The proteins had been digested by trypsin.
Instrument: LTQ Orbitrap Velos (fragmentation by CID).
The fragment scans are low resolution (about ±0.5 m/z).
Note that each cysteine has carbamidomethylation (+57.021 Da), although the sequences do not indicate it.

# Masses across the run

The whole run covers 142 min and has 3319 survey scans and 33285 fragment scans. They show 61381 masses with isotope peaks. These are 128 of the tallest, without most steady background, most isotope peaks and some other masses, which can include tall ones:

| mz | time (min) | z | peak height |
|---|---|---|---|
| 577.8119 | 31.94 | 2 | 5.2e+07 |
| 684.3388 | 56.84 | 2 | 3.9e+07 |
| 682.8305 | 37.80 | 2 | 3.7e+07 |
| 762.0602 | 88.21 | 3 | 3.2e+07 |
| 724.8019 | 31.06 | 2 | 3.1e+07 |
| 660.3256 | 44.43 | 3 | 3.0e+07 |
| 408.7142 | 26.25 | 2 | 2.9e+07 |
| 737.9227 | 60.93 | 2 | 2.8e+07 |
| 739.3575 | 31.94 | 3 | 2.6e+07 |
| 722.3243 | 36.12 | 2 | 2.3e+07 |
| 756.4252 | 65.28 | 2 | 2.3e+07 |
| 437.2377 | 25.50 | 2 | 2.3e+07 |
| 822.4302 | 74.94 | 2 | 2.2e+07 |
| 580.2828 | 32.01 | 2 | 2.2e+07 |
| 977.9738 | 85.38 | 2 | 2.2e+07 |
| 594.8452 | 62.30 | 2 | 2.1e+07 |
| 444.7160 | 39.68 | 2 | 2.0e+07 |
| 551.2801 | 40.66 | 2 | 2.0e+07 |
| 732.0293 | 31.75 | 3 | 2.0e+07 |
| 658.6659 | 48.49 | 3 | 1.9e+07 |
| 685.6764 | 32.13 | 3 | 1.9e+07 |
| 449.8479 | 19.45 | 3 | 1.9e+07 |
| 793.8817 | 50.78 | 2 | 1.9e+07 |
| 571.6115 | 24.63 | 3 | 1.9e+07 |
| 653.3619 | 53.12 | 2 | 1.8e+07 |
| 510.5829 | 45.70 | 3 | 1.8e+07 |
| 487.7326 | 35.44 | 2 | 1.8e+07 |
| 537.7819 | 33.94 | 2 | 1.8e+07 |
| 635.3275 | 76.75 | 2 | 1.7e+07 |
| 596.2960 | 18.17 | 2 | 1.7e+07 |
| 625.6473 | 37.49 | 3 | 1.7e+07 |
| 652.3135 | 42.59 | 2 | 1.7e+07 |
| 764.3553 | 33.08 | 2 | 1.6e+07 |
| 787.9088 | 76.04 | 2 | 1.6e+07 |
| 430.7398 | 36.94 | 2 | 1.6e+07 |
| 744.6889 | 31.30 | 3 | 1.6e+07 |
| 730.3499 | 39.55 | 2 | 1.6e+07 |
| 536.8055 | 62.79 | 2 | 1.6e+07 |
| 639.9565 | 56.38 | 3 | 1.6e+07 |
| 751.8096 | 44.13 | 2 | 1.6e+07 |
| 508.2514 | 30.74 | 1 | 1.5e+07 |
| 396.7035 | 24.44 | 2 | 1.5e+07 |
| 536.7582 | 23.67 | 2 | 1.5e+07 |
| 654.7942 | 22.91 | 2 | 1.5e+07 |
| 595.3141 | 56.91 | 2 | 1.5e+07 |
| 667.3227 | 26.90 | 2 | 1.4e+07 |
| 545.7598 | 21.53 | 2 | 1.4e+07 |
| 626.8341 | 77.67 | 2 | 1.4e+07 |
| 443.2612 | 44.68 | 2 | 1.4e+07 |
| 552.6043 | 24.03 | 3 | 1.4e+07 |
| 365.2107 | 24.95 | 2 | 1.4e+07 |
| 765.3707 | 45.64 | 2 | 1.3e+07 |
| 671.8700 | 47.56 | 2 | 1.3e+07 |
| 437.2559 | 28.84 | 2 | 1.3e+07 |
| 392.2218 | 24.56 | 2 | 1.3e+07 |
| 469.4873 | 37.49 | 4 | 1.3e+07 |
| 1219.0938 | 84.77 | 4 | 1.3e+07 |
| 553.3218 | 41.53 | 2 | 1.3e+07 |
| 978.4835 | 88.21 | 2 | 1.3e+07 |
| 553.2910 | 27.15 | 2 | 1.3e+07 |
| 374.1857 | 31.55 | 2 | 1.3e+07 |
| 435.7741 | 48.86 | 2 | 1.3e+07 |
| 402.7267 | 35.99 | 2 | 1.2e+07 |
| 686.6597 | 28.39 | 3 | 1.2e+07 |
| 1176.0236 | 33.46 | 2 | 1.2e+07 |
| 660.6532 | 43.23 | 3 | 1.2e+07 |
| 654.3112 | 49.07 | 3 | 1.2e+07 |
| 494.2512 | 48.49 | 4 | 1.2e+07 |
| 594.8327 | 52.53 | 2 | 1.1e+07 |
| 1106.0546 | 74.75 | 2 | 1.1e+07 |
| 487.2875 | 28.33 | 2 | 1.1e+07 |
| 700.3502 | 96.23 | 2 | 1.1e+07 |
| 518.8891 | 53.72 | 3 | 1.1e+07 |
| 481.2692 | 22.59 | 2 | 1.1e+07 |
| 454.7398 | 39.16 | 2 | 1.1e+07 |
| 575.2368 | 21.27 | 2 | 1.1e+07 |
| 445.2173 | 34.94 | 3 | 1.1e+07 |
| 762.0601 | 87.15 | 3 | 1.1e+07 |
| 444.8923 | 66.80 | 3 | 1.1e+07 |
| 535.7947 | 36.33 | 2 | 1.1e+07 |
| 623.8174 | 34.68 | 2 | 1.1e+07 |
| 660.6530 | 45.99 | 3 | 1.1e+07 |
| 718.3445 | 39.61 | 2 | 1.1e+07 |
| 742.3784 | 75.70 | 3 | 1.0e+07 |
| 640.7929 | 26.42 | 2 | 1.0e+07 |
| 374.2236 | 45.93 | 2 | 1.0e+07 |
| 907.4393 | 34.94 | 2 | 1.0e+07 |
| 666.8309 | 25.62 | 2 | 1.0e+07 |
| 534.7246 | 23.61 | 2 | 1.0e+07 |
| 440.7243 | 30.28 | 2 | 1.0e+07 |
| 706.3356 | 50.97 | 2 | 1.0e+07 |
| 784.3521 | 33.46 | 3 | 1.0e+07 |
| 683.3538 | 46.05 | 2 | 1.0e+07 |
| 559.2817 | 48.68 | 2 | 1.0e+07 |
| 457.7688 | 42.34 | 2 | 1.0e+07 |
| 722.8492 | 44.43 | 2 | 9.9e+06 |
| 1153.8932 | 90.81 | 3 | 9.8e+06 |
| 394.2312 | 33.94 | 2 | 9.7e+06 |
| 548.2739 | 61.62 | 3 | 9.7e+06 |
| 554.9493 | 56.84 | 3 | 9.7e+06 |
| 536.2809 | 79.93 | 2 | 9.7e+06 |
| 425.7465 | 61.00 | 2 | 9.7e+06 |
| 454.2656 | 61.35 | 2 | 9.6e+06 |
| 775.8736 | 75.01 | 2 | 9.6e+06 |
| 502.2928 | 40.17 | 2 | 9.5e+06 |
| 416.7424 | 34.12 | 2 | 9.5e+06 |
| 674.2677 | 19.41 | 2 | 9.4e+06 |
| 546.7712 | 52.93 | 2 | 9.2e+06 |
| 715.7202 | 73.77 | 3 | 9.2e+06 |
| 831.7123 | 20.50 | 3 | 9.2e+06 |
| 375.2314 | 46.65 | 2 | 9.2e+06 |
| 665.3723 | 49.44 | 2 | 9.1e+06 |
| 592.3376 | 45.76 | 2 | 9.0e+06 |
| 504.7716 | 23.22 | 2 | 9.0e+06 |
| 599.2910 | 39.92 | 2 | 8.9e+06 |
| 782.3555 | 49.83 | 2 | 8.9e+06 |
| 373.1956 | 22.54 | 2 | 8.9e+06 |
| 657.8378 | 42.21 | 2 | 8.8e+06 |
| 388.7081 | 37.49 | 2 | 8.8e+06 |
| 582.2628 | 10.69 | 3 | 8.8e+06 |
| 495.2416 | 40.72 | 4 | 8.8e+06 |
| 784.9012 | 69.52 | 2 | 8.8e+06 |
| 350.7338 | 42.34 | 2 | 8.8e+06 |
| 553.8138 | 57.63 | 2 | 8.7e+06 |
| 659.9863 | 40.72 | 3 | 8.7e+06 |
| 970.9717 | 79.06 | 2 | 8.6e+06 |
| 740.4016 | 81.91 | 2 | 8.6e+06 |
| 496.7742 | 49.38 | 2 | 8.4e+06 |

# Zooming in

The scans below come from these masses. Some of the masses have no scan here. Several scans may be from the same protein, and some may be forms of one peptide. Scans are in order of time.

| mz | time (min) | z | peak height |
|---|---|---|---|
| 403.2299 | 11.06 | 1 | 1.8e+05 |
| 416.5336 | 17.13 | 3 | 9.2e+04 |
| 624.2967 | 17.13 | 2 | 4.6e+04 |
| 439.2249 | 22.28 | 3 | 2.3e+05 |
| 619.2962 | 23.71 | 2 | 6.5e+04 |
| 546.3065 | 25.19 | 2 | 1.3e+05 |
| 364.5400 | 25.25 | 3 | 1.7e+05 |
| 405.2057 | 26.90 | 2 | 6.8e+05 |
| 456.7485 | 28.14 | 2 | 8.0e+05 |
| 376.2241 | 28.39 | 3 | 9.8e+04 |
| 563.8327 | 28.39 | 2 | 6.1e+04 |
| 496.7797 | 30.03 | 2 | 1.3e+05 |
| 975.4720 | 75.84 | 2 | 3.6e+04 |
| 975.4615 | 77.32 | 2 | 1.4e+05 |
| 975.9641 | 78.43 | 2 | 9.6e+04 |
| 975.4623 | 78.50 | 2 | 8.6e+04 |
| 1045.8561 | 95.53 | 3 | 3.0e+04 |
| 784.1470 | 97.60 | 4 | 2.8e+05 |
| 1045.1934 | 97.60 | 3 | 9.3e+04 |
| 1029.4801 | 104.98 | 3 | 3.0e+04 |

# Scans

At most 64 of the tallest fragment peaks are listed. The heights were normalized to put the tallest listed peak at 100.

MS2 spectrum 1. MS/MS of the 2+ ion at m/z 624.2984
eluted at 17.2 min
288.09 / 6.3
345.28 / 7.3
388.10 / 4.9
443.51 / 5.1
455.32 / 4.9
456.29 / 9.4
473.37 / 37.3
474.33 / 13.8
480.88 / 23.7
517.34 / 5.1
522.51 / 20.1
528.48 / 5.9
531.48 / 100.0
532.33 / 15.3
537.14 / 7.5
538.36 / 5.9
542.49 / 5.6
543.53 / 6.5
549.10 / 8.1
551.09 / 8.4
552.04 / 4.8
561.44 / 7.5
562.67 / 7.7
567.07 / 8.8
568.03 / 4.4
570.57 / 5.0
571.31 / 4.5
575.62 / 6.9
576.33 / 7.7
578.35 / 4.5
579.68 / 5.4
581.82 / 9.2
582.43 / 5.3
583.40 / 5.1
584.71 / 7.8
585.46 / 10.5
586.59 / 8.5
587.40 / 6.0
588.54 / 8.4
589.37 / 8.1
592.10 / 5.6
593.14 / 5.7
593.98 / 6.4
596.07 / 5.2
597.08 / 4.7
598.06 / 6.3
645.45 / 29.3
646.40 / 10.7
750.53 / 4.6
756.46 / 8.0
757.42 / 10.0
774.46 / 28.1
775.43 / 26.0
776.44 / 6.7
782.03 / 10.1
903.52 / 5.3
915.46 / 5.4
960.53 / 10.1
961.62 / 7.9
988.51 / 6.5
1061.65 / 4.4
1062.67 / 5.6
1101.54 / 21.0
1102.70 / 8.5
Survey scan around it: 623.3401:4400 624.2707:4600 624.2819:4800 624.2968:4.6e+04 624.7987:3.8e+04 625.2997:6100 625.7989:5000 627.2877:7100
Peak labels:
  473.37 y4
  588.54 y5
  645.45 y6
  774.46 y7
  903.52 y8
  960.53 y9
  480.88 y9(2+)
  1061.65 y10
  531.48 y10(2+)
  288.09 b3
  345.28 b4
  988.51 b10
  1101.54 b11
  455.32 y4-H2O
  571.31 y5-NH3
  756.46 y7-H2O
  522.51 y10-H2O(2+)
  456.29 b5-H2O
  757.42 y7-NH3 or b8-H2O
  646.40 y6 iso1
  961.62 y9 iso1
  1102.70 b11 iso1
Match: GETGEQ[Deamidated]GDRGIK (98%)

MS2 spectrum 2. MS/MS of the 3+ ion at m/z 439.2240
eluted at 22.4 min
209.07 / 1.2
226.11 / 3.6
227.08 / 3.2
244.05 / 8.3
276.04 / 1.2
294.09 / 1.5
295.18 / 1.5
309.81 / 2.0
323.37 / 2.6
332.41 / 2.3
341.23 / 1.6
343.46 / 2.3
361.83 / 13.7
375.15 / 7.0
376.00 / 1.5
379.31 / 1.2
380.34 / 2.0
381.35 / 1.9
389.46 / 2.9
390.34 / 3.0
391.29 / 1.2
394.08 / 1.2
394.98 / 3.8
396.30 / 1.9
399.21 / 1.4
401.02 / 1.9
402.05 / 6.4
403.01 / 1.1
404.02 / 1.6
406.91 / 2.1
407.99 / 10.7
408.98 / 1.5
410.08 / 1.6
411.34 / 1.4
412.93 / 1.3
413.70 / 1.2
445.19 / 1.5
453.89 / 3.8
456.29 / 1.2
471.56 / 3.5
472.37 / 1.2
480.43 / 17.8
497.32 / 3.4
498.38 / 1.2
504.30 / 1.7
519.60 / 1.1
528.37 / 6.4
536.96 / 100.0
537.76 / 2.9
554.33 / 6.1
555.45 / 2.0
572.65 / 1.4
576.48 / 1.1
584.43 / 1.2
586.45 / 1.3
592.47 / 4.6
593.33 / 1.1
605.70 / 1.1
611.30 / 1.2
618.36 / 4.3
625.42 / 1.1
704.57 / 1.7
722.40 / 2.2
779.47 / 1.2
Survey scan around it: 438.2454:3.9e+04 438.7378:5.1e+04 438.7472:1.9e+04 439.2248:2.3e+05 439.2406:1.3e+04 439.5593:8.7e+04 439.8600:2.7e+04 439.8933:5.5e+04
Peak labels: -
Match: not identified

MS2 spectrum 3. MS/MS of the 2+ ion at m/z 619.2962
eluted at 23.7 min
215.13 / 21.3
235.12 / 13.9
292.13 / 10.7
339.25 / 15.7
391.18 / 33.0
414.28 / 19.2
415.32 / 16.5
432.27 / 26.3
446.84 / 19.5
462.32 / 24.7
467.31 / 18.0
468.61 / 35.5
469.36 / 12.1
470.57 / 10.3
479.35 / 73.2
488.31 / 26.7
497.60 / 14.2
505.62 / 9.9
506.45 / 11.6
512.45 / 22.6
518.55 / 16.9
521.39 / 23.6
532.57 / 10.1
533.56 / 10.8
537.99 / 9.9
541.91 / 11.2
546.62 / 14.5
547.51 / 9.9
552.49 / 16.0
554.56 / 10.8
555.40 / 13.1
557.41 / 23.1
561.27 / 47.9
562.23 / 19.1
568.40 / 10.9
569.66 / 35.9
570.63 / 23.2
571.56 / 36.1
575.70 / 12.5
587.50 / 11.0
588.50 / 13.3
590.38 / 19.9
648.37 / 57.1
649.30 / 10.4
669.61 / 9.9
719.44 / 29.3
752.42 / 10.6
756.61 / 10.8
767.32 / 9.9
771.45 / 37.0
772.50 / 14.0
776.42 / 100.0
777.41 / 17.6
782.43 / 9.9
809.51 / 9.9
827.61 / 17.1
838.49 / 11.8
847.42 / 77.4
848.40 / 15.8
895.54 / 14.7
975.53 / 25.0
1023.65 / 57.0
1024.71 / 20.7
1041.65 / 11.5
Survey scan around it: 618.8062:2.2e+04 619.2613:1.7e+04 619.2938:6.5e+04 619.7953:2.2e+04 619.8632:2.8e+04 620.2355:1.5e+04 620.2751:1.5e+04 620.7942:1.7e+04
Peak labels:
  432.27 y4
  561.27 y5
  648.37 y6
  719.44 y7
  776.42 y8
  847.42 y9
  975.53 y10
  488.31 y10(2+)
  569.66 y11(2+)
  391.18 b3
  462.32 b4
  590.38 b6
  414.28 y4-H2O
  235.12 a2
  562.23 y5 iso1
  649.30 y6 iso1
  777.41 y8 iso1
  848.40 y9 iso1
Match: VYQAGASEGAER (99%)

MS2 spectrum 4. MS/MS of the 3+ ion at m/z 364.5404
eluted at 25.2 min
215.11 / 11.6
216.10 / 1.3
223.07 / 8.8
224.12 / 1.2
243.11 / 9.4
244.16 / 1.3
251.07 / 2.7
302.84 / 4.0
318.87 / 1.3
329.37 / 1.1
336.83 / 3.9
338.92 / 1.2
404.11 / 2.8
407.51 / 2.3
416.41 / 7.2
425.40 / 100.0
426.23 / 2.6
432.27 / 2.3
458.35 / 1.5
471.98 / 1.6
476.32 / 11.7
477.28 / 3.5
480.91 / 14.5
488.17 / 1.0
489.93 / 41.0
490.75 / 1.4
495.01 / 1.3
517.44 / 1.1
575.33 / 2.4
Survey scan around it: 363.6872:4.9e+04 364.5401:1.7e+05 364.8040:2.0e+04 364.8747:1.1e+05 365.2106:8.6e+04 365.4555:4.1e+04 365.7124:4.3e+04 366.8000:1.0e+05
Peak labels:
  404.11 y3
  302.84 y5(2+)
  425.40 y8(2+)
  489.93 y9(2+)
  243.11 b2
  575.33 b6
  480.91 y9-H2O(2+)
  215.11 a2
Match: LEGTSSLTRK (99%)

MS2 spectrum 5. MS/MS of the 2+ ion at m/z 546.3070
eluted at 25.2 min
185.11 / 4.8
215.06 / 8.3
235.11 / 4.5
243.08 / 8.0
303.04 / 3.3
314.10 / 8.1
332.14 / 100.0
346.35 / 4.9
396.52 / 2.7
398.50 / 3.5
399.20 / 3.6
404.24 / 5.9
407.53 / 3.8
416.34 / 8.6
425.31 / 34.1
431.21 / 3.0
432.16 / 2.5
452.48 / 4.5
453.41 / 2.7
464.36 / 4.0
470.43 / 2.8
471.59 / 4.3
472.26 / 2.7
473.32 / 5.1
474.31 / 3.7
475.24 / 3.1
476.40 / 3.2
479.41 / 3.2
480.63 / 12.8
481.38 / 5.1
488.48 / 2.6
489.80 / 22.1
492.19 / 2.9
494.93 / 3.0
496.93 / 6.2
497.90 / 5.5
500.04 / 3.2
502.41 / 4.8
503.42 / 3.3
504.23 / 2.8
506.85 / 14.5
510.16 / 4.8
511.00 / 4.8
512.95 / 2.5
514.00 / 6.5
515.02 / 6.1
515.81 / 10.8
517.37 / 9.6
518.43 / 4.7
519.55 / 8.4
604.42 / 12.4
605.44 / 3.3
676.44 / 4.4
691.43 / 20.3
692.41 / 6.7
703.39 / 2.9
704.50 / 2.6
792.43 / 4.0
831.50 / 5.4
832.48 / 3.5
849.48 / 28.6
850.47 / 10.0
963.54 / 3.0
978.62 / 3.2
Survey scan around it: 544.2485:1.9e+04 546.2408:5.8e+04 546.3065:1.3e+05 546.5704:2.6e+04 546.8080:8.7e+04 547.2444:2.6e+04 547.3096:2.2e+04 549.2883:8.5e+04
The same neutral mass as scan 4, at another charge and at about the same time. Recurring here: that scan's b2, y3, y8(2+) and y9(2+).
Peak labels:
  404.24 y3
  517.37 y4
  604.42 y5
  691.43 y6
  792.43 y7
  849.48 y8
  425.31 y8(2+)
  978.62 y9
  489.80 y9(2+)
  243.08 b2
  831.50 y8-H2O
  416.34 y8-H2O(2+)
  215.06 a2
  605.44 y5 iso1
  692.41 y6 iso1
  850.47 y8 iso1
Match: LEGTSSLTRK (99%)

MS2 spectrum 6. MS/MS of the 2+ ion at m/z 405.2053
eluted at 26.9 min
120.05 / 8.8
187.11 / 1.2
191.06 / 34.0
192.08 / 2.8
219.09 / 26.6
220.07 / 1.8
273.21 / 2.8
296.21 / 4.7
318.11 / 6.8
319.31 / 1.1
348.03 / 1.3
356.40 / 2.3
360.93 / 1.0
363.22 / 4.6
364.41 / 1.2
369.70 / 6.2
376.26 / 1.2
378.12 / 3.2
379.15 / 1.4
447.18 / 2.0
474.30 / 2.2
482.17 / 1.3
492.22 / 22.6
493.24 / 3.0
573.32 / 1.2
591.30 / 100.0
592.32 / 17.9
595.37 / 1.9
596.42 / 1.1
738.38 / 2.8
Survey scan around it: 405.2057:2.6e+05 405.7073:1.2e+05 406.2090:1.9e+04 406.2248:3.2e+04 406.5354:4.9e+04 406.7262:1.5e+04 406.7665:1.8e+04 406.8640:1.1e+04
Peak labels:
  591.30 y6
  191.06 a2
  219.09 b2 or y2
  492.22 y5 or b5
  592.32 y6 iso1
Match: SMVSSVSL (80%)

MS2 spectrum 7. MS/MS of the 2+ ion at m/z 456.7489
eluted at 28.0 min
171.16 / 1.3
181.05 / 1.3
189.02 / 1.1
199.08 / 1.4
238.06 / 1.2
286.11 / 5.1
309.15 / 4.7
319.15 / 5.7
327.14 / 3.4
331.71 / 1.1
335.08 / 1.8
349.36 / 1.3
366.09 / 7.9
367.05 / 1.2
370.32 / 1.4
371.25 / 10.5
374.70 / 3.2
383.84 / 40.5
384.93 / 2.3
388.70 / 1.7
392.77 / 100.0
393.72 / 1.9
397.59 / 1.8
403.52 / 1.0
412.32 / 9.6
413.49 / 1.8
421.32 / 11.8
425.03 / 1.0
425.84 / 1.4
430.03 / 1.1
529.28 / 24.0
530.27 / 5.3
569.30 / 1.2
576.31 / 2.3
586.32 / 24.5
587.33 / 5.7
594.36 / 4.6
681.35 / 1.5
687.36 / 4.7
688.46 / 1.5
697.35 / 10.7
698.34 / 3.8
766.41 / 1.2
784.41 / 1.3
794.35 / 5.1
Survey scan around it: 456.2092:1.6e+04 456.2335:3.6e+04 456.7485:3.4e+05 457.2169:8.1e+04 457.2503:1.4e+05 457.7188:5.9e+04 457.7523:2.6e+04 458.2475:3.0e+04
Peak labels:
  319.15 y3
  529.28 y5
  586.32 y6
  687.36 y7
  392.77 y8(2+)
  421.32 y9(2+)
  327.14 b4
  594.36 b7
  383.84 y8-H2O(2+)
  412.32 y9-H2O(2+)
  309.15 b4-H2O
  366.09 b5-H2O
  576.31 b7-H2O
  367.05 b5-H2O iso1
  530.27 y5 iso1
  587.33 y6 iso1
  688.46 y7 iso1
Match: AGPTGPIGSR (99%)

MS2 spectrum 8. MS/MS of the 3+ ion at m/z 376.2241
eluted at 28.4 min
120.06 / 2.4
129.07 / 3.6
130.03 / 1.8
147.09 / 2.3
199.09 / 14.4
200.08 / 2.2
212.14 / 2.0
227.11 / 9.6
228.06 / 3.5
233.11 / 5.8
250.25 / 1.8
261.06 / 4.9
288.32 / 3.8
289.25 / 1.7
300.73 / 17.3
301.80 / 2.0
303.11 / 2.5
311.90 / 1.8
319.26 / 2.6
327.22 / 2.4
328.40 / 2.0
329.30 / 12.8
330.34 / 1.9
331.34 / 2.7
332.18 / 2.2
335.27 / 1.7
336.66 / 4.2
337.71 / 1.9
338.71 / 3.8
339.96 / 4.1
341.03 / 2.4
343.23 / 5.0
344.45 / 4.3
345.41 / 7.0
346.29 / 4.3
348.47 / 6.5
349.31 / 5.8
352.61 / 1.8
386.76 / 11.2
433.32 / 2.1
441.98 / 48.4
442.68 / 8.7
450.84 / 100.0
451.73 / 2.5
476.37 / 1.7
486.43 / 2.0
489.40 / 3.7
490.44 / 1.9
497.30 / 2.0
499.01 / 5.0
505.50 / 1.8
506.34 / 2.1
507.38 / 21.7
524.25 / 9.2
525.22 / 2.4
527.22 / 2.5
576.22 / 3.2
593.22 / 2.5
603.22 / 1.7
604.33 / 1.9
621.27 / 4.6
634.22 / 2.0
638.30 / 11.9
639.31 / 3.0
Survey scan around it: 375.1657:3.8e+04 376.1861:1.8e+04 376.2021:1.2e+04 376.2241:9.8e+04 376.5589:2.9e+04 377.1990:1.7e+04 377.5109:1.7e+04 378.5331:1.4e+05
Peak labels:
  147.09 y1
  303.11 y2
  300.73 y5(2+)
  386.76 y7(2+)
  450.84 y8(2+)
  507.38 y9(2+)
  227.11 b2
  527.22 b5
  441.98 y8-H2O(2+)
  199.09 a2
  327.22 a3
Match: LLQGDTPVRK (90%)

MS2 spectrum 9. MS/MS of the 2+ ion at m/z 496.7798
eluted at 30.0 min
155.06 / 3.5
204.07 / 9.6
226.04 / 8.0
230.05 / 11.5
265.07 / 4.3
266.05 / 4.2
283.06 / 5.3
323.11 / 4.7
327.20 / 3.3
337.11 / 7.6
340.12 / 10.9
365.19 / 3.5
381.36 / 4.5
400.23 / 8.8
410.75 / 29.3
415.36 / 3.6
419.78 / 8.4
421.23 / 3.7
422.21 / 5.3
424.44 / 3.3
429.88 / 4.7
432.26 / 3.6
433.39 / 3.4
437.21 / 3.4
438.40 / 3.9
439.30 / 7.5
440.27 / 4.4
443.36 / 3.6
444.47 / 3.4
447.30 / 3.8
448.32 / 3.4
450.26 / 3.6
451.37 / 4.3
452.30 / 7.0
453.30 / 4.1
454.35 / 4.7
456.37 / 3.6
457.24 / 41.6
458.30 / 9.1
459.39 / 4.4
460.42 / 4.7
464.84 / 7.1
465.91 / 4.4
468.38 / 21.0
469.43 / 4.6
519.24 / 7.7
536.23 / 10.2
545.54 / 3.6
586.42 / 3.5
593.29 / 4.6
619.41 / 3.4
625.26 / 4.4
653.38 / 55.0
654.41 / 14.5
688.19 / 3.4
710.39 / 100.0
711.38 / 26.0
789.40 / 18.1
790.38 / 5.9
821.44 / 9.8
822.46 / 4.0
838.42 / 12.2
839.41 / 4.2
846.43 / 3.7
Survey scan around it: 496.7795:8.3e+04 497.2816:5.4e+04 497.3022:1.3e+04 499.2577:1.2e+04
Peak labels:
  204.07 y2
  400.23 y4
  457.24 y5
  653.38 y7
  710.39 y8
  838.42 y9
  419.78 y9(2+)
  468.38 y10(2+)
  155.06 b2
  283.06 b3
  340.12 b4
  437.21 b5
  536.23 b6
  593.29 b7
  789.40 b9
  846.43 b10
  821.44 y9-NH3
  265.07 b3-H2O
  323.11 b4-NH3
  519.24 b6-NH3
  458.30 y5 iso1
  654.41 y7 iso1
  711.38 y8 iso1
  790.38 b9 iso1
  822.46 y9-NH3 iso1
  839.41 y9 iso1
Match: GPQGPVGPVGK (99%)

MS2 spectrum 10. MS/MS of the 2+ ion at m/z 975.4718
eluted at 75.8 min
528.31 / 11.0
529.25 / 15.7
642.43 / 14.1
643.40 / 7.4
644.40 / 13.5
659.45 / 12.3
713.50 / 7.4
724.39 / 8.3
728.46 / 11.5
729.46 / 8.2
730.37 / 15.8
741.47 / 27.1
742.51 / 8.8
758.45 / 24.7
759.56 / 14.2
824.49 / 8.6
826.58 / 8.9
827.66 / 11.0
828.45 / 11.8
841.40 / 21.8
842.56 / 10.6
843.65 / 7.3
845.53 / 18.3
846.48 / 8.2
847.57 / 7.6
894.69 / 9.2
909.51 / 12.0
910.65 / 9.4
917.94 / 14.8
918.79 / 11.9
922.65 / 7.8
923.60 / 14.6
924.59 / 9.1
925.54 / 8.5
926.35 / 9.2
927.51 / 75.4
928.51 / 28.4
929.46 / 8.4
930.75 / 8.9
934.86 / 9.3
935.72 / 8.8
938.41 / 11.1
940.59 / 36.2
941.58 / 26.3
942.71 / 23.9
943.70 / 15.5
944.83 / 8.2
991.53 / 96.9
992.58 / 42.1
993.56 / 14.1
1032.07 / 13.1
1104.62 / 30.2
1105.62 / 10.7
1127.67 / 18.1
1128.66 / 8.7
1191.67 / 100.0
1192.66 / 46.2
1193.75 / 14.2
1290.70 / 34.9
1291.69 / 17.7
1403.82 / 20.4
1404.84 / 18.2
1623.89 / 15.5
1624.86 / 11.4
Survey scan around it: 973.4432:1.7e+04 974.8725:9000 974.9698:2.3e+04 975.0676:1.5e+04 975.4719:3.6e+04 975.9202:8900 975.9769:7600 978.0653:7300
Peak labels:
  991.53 y8
  1104.62 y9
  1191.67 y10
  1290.70 y11
  1403.82 y12
  1623.89 y14
  659.45 b6
  758.45 b7
  845.53 b8
  730.37 y6-NH3
  528.31 b5-H2O
  529.25 b5-NH3
  642.43 b6-NH3
  741.47 b7-NH3
  828.45 b8-NH3
  940.59 b9-H2O
  643.40 b6-NH3 iso1
  742.51 b7-NH3 iso1
  759.56 b7 iso1
  846.48 b8 iso1
  992.58 y8 iso1
  1105.62 y9 iso1
  1192.66 y10 iso1
  1291.69 y11 iso1
  1404.84 y12 iso1
  1624.86 y14 iso1
Match: NPNGYLVSIPM[Oxidation]QELDDK at M+1 (85%); alternatively NPNGYLVSIP[Oxidation]MQELDDK at M+1 (10%)
Too few site-determining ions to place the modification firmly.

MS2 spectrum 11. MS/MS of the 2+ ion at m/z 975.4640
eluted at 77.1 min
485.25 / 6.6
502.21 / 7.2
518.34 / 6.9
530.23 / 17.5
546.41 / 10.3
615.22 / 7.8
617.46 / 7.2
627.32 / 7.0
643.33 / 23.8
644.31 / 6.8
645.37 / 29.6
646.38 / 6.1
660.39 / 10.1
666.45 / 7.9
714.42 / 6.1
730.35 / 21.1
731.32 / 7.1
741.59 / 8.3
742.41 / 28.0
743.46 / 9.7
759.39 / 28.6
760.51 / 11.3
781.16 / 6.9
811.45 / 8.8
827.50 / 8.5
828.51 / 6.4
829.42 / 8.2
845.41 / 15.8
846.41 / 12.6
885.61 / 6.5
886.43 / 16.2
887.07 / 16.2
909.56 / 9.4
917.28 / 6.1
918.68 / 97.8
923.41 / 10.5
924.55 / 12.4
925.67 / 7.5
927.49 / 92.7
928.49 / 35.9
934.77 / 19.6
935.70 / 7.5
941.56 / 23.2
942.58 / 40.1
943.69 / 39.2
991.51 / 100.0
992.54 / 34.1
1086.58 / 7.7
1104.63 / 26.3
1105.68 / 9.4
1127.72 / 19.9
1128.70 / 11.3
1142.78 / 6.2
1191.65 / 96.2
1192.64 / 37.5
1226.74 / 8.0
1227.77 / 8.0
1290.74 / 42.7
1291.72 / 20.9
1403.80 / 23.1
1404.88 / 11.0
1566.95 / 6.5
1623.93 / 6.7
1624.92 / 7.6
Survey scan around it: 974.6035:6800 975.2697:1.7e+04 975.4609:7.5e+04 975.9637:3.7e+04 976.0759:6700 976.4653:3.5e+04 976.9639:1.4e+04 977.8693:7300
Peak labels:
  991.51 y8
  1104.63 y9
  1191.65 y10
  1290.74 y11
  1403.80 y12
  1566.95 y13
  1623.93 y14
  918.68 y16(2+)
  660.39 b6
  759.39 b7
  730.35 y6-NH3
  1086.58 y9-H2O
  909.56 y16-H2O(2+)
  530.23 b5-NH3
  643.33 b6-NH3
  742.41 b7-NH3
  829.42 b8-NH3
  941.56 b9-H2O
  942.58 b9-NH3
  644.31 b6-NH3 iso1
  731.32 y6-NH3 iso1
  743.46 b7-NH3 iso1
  760.51 b7 iso1
  992.54 y8 iso1
  1105.68 y9 iso1
  1192.64 y10 iso1
  1291.72 y11 iso1
  1404.88 y12 iso1
  1624.92 y14 iso1
Match: NPN[Deamidated]GYLVSIPM[Oxidation]QELDDK (85%); alternatively NPN[Deamidated]GYLVSIP[Oxidation]MQELDDK (10%)
Too few site-determining ions to place the modification firmly.

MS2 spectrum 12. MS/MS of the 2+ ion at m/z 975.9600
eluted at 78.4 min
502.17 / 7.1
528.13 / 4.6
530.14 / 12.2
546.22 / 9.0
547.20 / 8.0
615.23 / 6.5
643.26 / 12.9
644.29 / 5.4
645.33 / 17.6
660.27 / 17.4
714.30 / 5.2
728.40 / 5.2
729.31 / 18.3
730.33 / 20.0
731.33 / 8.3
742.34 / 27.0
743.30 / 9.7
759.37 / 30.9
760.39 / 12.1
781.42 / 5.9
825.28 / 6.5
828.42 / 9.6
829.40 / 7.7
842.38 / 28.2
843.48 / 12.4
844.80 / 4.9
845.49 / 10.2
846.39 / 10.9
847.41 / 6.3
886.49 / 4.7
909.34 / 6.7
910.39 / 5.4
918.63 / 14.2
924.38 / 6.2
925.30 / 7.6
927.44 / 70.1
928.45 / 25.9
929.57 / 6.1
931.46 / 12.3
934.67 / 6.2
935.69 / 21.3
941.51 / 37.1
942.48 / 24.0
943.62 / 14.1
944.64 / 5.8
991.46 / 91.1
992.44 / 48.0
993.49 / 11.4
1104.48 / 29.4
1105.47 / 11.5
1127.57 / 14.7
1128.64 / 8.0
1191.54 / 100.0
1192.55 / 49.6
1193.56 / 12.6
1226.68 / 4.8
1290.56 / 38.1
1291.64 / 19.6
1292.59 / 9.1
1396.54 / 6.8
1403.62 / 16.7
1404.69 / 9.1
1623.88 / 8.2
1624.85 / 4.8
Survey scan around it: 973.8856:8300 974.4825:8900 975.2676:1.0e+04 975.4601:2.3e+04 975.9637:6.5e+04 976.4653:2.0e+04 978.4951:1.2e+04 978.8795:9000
Peak labels:
  991.46 y8
  1104.48 y9
  1191.54 y10
  1290.56 y11
  1403.62 y12
  1623.88 y14
  547.20 b5
  660.27 b6
  759.37 b7
  846.39 b8
  729.31 y6-H2O
  730.33 y6-NH3
  530.14 b5-NH3
  643.26 b6-NH3
  742.34 b7-NH3
  828.42 b8-H2O
  941.51 b9-H2O
  931.46 a9
  644.29 b6-NH3 iso1
  743.30 b7-NH3 iso1
  760.39 b7 iso1
  847.41 b8 iso1
  992.44 y8 iso1
  1105.47 y9 iso1
  1192.55 y10 iso1
  1291.64 y11 iso1
  1404.69 y12 iso1
  1624.85 y14 iso1
Match: N[Deamidated]PNGYLVSIPM[Oxidation]QELDDK at M+1 (40%); alternatively N[Deamidated]PN[Deamidated]GYLVSIPM[Oxidation]QELDDK (25%); alternatively NPN[Deamidated]GYLVSIPM[Oxidation]Q[Deamidated]ELDDK (20%)

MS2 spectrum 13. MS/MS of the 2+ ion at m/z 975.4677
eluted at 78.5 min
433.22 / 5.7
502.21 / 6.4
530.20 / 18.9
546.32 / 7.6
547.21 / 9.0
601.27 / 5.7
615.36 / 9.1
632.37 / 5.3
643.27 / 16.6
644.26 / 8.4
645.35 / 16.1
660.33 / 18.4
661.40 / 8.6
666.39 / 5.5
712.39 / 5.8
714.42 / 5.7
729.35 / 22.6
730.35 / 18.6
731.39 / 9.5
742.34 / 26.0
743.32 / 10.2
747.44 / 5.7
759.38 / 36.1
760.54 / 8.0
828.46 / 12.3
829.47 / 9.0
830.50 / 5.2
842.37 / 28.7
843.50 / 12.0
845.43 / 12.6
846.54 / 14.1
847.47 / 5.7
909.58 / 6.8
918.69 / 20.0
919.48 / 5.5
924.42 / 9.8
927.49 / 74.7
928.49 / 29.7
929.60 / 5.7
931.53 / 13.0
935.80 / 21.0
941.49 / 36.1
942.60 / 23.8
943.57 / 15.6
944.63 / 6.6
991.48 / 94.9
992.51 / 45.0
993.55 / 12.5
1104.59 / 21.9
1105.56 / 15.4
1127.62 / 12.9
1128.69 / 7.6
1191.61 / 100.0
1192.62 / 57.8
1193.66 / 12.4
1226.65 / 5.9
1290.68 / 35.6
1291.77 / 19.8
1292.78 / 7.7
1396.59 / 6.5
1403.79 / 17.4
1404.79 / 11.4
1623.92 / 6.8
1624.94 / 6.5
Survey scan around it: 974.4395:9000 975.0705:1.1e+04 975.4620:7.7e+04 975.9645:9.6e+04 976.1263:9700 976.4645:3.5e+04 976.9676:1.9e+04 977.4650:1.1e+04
Same precursor as scan 11. The peaks in common include scan 11's b7, y8, y9, y10, y11, y12, y14 and y16(2+).
Peak labels:
  747.44 y6
  991.48 y8
  1104.59 y9
  1191.61 y10
  1290.68 y11
  1403.79 y12
  1623.92 y14
  918.69 y16(2+)
  547.21 b5
  660.33 b6
  759.38 b7
  846.54 b8
  601.27 y5-H2O
  729.35 y6-H2O
  909.58 y16-H2O(2+)
  530.20 b5-NH3
  643.27 b6-NH3
  742.34 b7-NH3
  828.46 b8-H2O
  941.49 b9-H2O
  632.37 a6
  931.53 a9
  644.26 b6-NH3 iso1
  661.40 b6 iso1
  743.32 b7-NH3 iso1
  760.54 b7 iso1
  847.47 b8 iso1
  942.60 b9-H2O iso1
  992.51 y8 iso1
  1105.56 y9 iso1
  1192.62 y10 iso1
  1291.77 y11 iso1
  1404.79 y12 iso1
  1624.94 y14 iso1
Match: NPN[Deamidated]GYLVSIPM[Oxidation]QELDDK (95%)

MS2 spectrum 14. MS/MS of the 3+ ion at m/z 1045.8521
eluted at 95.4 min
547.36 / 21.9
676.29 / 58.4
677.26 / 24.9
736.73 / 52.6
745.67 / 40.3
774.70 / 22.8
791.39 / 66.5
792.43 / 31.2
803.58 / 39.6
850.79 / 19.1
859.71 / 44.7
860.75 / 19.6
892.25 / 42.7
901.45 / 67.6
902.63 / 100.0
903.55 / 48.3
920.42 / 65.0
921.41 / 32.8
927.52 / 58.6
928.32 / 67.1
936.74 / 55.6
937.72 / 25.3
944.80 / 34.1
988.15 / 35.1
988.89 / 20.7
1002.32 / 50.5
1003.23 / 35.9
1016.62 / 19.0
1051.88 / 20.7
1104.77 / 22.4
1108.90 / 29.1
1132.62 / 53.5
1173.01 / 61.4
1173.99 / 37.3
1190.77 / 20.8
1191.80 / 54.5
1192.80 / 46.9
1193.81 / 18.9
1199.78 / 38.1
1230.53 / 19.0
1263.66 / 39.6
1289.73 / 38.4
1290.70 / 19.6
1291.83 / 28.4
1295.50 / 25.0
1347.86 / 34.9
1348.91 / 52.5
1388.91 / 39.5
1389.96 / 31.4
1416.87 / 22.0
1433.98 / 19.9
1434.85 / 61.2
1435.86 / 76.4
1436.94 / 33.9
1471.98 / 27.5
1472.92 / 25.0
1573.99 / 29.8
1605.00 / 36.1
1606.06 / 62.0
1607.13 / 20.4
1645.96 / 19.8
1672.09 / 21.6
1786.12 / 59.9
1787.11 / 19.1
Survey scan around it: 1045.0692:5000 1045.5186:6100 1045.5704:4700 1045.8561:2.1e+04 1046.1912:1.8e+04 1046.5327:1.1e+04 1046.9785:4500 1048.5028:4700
Peak labels:
  547.36 y5
  676.29 y6
  791.39 y7
  920.42 y8
  1132.62 y10
  1263.66 y11
  1435.86 y13
  1645.96 y15
  901.45 b16(2+)
  1108.90 b20(2+)
  1173.01 b21(2+)
  1295.50 b23(2+)
  1416.87 b26(2+)
  988.15 b27(3+)
  677.26 y6 iso1
  792.43 y7 iso1
  921.41 y8 iso1
  1436.94 y13 iso1
Match: TILQ[Deamidated]MSLDHHIVTPLTAMVIEN[Deamidated]EAGDER (80%)

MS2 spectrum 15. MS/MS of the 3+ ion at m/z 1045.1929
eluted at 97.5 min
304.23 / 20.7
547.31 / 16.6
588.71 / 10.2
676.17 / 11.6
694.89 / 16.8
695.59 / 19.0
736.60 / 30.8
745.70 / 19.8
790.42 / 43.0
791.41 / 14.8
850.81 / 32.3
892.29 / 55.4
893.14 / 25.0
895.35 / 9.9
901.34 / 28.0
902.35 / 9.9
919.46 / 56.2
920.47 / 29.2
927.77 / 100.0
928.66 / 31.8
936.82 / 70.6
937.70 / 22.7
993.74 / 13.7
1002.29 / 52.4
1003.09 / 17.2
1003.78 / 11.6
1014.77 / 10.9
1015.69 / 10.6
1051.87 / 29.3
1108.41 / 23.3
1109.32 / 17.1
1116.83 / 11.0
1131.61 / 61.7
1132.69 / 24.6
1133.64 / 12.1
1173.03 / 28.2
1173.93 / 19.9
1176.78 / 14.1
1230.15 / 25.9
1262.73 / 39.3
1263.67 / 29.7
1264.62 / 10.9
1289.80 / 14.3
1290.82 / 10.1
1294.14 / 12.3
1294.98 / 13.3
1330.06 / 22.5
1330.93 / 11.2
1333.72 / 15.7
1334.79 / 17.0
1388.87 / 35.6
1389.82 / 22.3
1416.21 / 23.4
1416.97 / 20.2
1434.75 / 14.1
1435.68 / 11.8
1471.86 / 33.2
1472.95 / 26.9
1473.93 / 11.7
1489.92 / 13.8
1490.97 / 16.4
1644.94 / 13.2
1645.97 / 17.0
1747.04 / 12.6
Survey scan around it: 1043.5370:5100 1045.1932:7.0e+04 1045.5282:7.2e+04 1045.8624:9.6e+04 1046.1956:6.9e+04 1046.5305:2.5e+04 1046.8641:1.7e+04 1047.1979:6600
Peak labels:
  304.23 y2
  547.31 y5
  790.42 y7
  919.46 y8
  1131.61 y10
  1262.73 y11
  1333.72 y12
  1434.75 y13
  1644.94 y15
  1116.83 y20(2+)
  1176.78 b10
  1289.80 b11
  1388.87 b12
  694.89 b12(2+)
  1489.92 b13
  745.70 b13(2+)
  850.81 b15(2+)
  901.34 b16(2+)
  936.82 b17(2+)
  1002.29 b18(2+)
  1051.87 b19(2+)
  1108.41 b20(2+)
  1173.03 b21(2+)
  1294.14 b23(2+)
  1330.06 b24(2+)
  892.29 b16-H2O(2+)
  927.77 b17-H2O(2+)
  791.41 y7 iso1
  920.47 y8 iso1
  1132.69 y10 iso1
  1263.67 y11 iso1
  1290.82 b11 iso1
  1389.82 b12 iso1
  1435.68 y13 iso1
Match: TILQMSLDHHIVTPLTAMVIENEAGDER (99%)

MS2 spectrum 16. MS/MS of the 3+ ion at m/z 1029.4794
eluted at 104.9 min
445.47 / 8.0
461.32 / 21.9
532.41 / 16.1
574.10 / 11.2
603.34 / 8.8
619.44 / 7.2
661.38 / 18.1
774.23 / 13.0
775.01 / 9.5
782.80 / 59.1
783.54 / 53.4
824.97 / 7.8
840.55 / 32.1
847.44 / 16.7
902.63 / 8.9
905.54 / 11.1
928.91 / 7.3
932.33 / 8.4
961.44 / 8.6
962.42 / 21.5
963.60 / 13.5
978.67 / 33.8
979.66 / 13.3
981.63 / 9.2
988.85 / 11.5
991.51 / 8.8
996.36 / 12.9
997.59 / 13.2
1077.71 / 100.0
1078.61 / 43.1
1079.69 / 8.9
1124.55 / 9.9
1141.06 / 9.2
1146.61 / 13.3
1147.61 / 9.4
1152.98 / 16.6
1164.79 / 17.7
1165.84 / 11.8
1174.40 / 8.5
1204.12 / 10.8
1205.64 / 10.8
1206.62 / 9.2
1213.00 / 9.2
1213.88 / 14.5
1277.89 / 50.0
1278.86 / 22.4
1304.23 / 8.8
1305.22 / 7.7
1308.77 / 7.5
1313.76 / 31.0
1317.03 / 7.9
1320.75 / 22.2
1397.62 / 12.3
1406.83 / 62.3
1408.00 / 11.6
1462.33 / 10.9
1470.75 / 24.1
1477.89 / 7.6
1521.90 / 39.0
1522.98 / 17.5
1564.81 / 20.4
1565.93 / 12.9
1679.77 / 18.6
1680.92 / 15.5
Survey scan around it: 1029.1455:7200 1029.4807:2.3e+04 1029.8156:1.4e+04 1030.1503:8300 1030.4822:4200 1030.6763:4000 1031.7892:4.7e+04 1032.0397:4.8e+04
Peak labels: -
Match: no peptide assigned

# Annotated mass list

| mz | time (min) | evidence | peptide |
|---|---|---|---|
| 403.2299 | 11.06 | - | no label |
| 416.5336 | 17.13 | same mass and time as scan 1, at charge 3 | GETGEQ[Deamidated]GDRGIK |
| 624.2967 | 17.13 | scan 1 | GETGEQ[Deamidated]GDRGIK |
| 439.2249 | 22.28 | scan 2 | no label |
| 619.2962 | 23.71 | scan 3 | VYQAGASEGAER |
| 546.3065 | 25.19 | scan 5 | LEGTSSLTRK |
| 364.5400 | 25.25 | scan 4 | LEGTSSLTRK |
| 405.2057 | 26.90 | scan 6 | SMVSSVSL (uncertain) |
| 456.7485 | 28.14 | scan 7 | AGPTGPIGSR |
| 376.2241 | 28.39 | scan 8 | LLQGDTPVRK |
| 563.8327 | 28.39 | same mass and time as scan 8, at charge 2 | LLQGDTPVRK |
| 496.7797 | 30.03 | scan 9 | GPQGPVGPVGK |
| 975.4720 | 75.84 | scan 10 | NPNGYLVSIPM[Oxidation]QELDDK at M+1 (site uncertain) |
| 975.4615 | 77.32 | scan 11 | NPN[Deamidated]GYLVSIPM[Oxidation]QELDDK (site uncertain) |
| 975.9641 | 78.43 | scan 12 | N[Deamidated]PNGYLVSIPM[Oxidation]QELDDK at M+1 (modification uncertain) |
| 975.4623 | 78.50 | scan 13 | NPN[Deamidated]GYLVSIPM[Oxidation]QELDDK |
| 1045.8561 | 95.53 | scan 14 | TILQ[Deamidated]MSLDHHIVTPLTAMVIEN[Deamidated]EAGDER (uncertain) |
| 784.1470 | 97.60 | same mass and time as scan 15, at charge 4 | TILQMSLDHHIVTPLTAMVIENEAGDER |
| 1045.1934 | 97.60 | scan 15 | TILQMSLDHHIVTPLTAMVIENEAGDER |
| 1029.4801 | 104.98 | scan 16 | no label |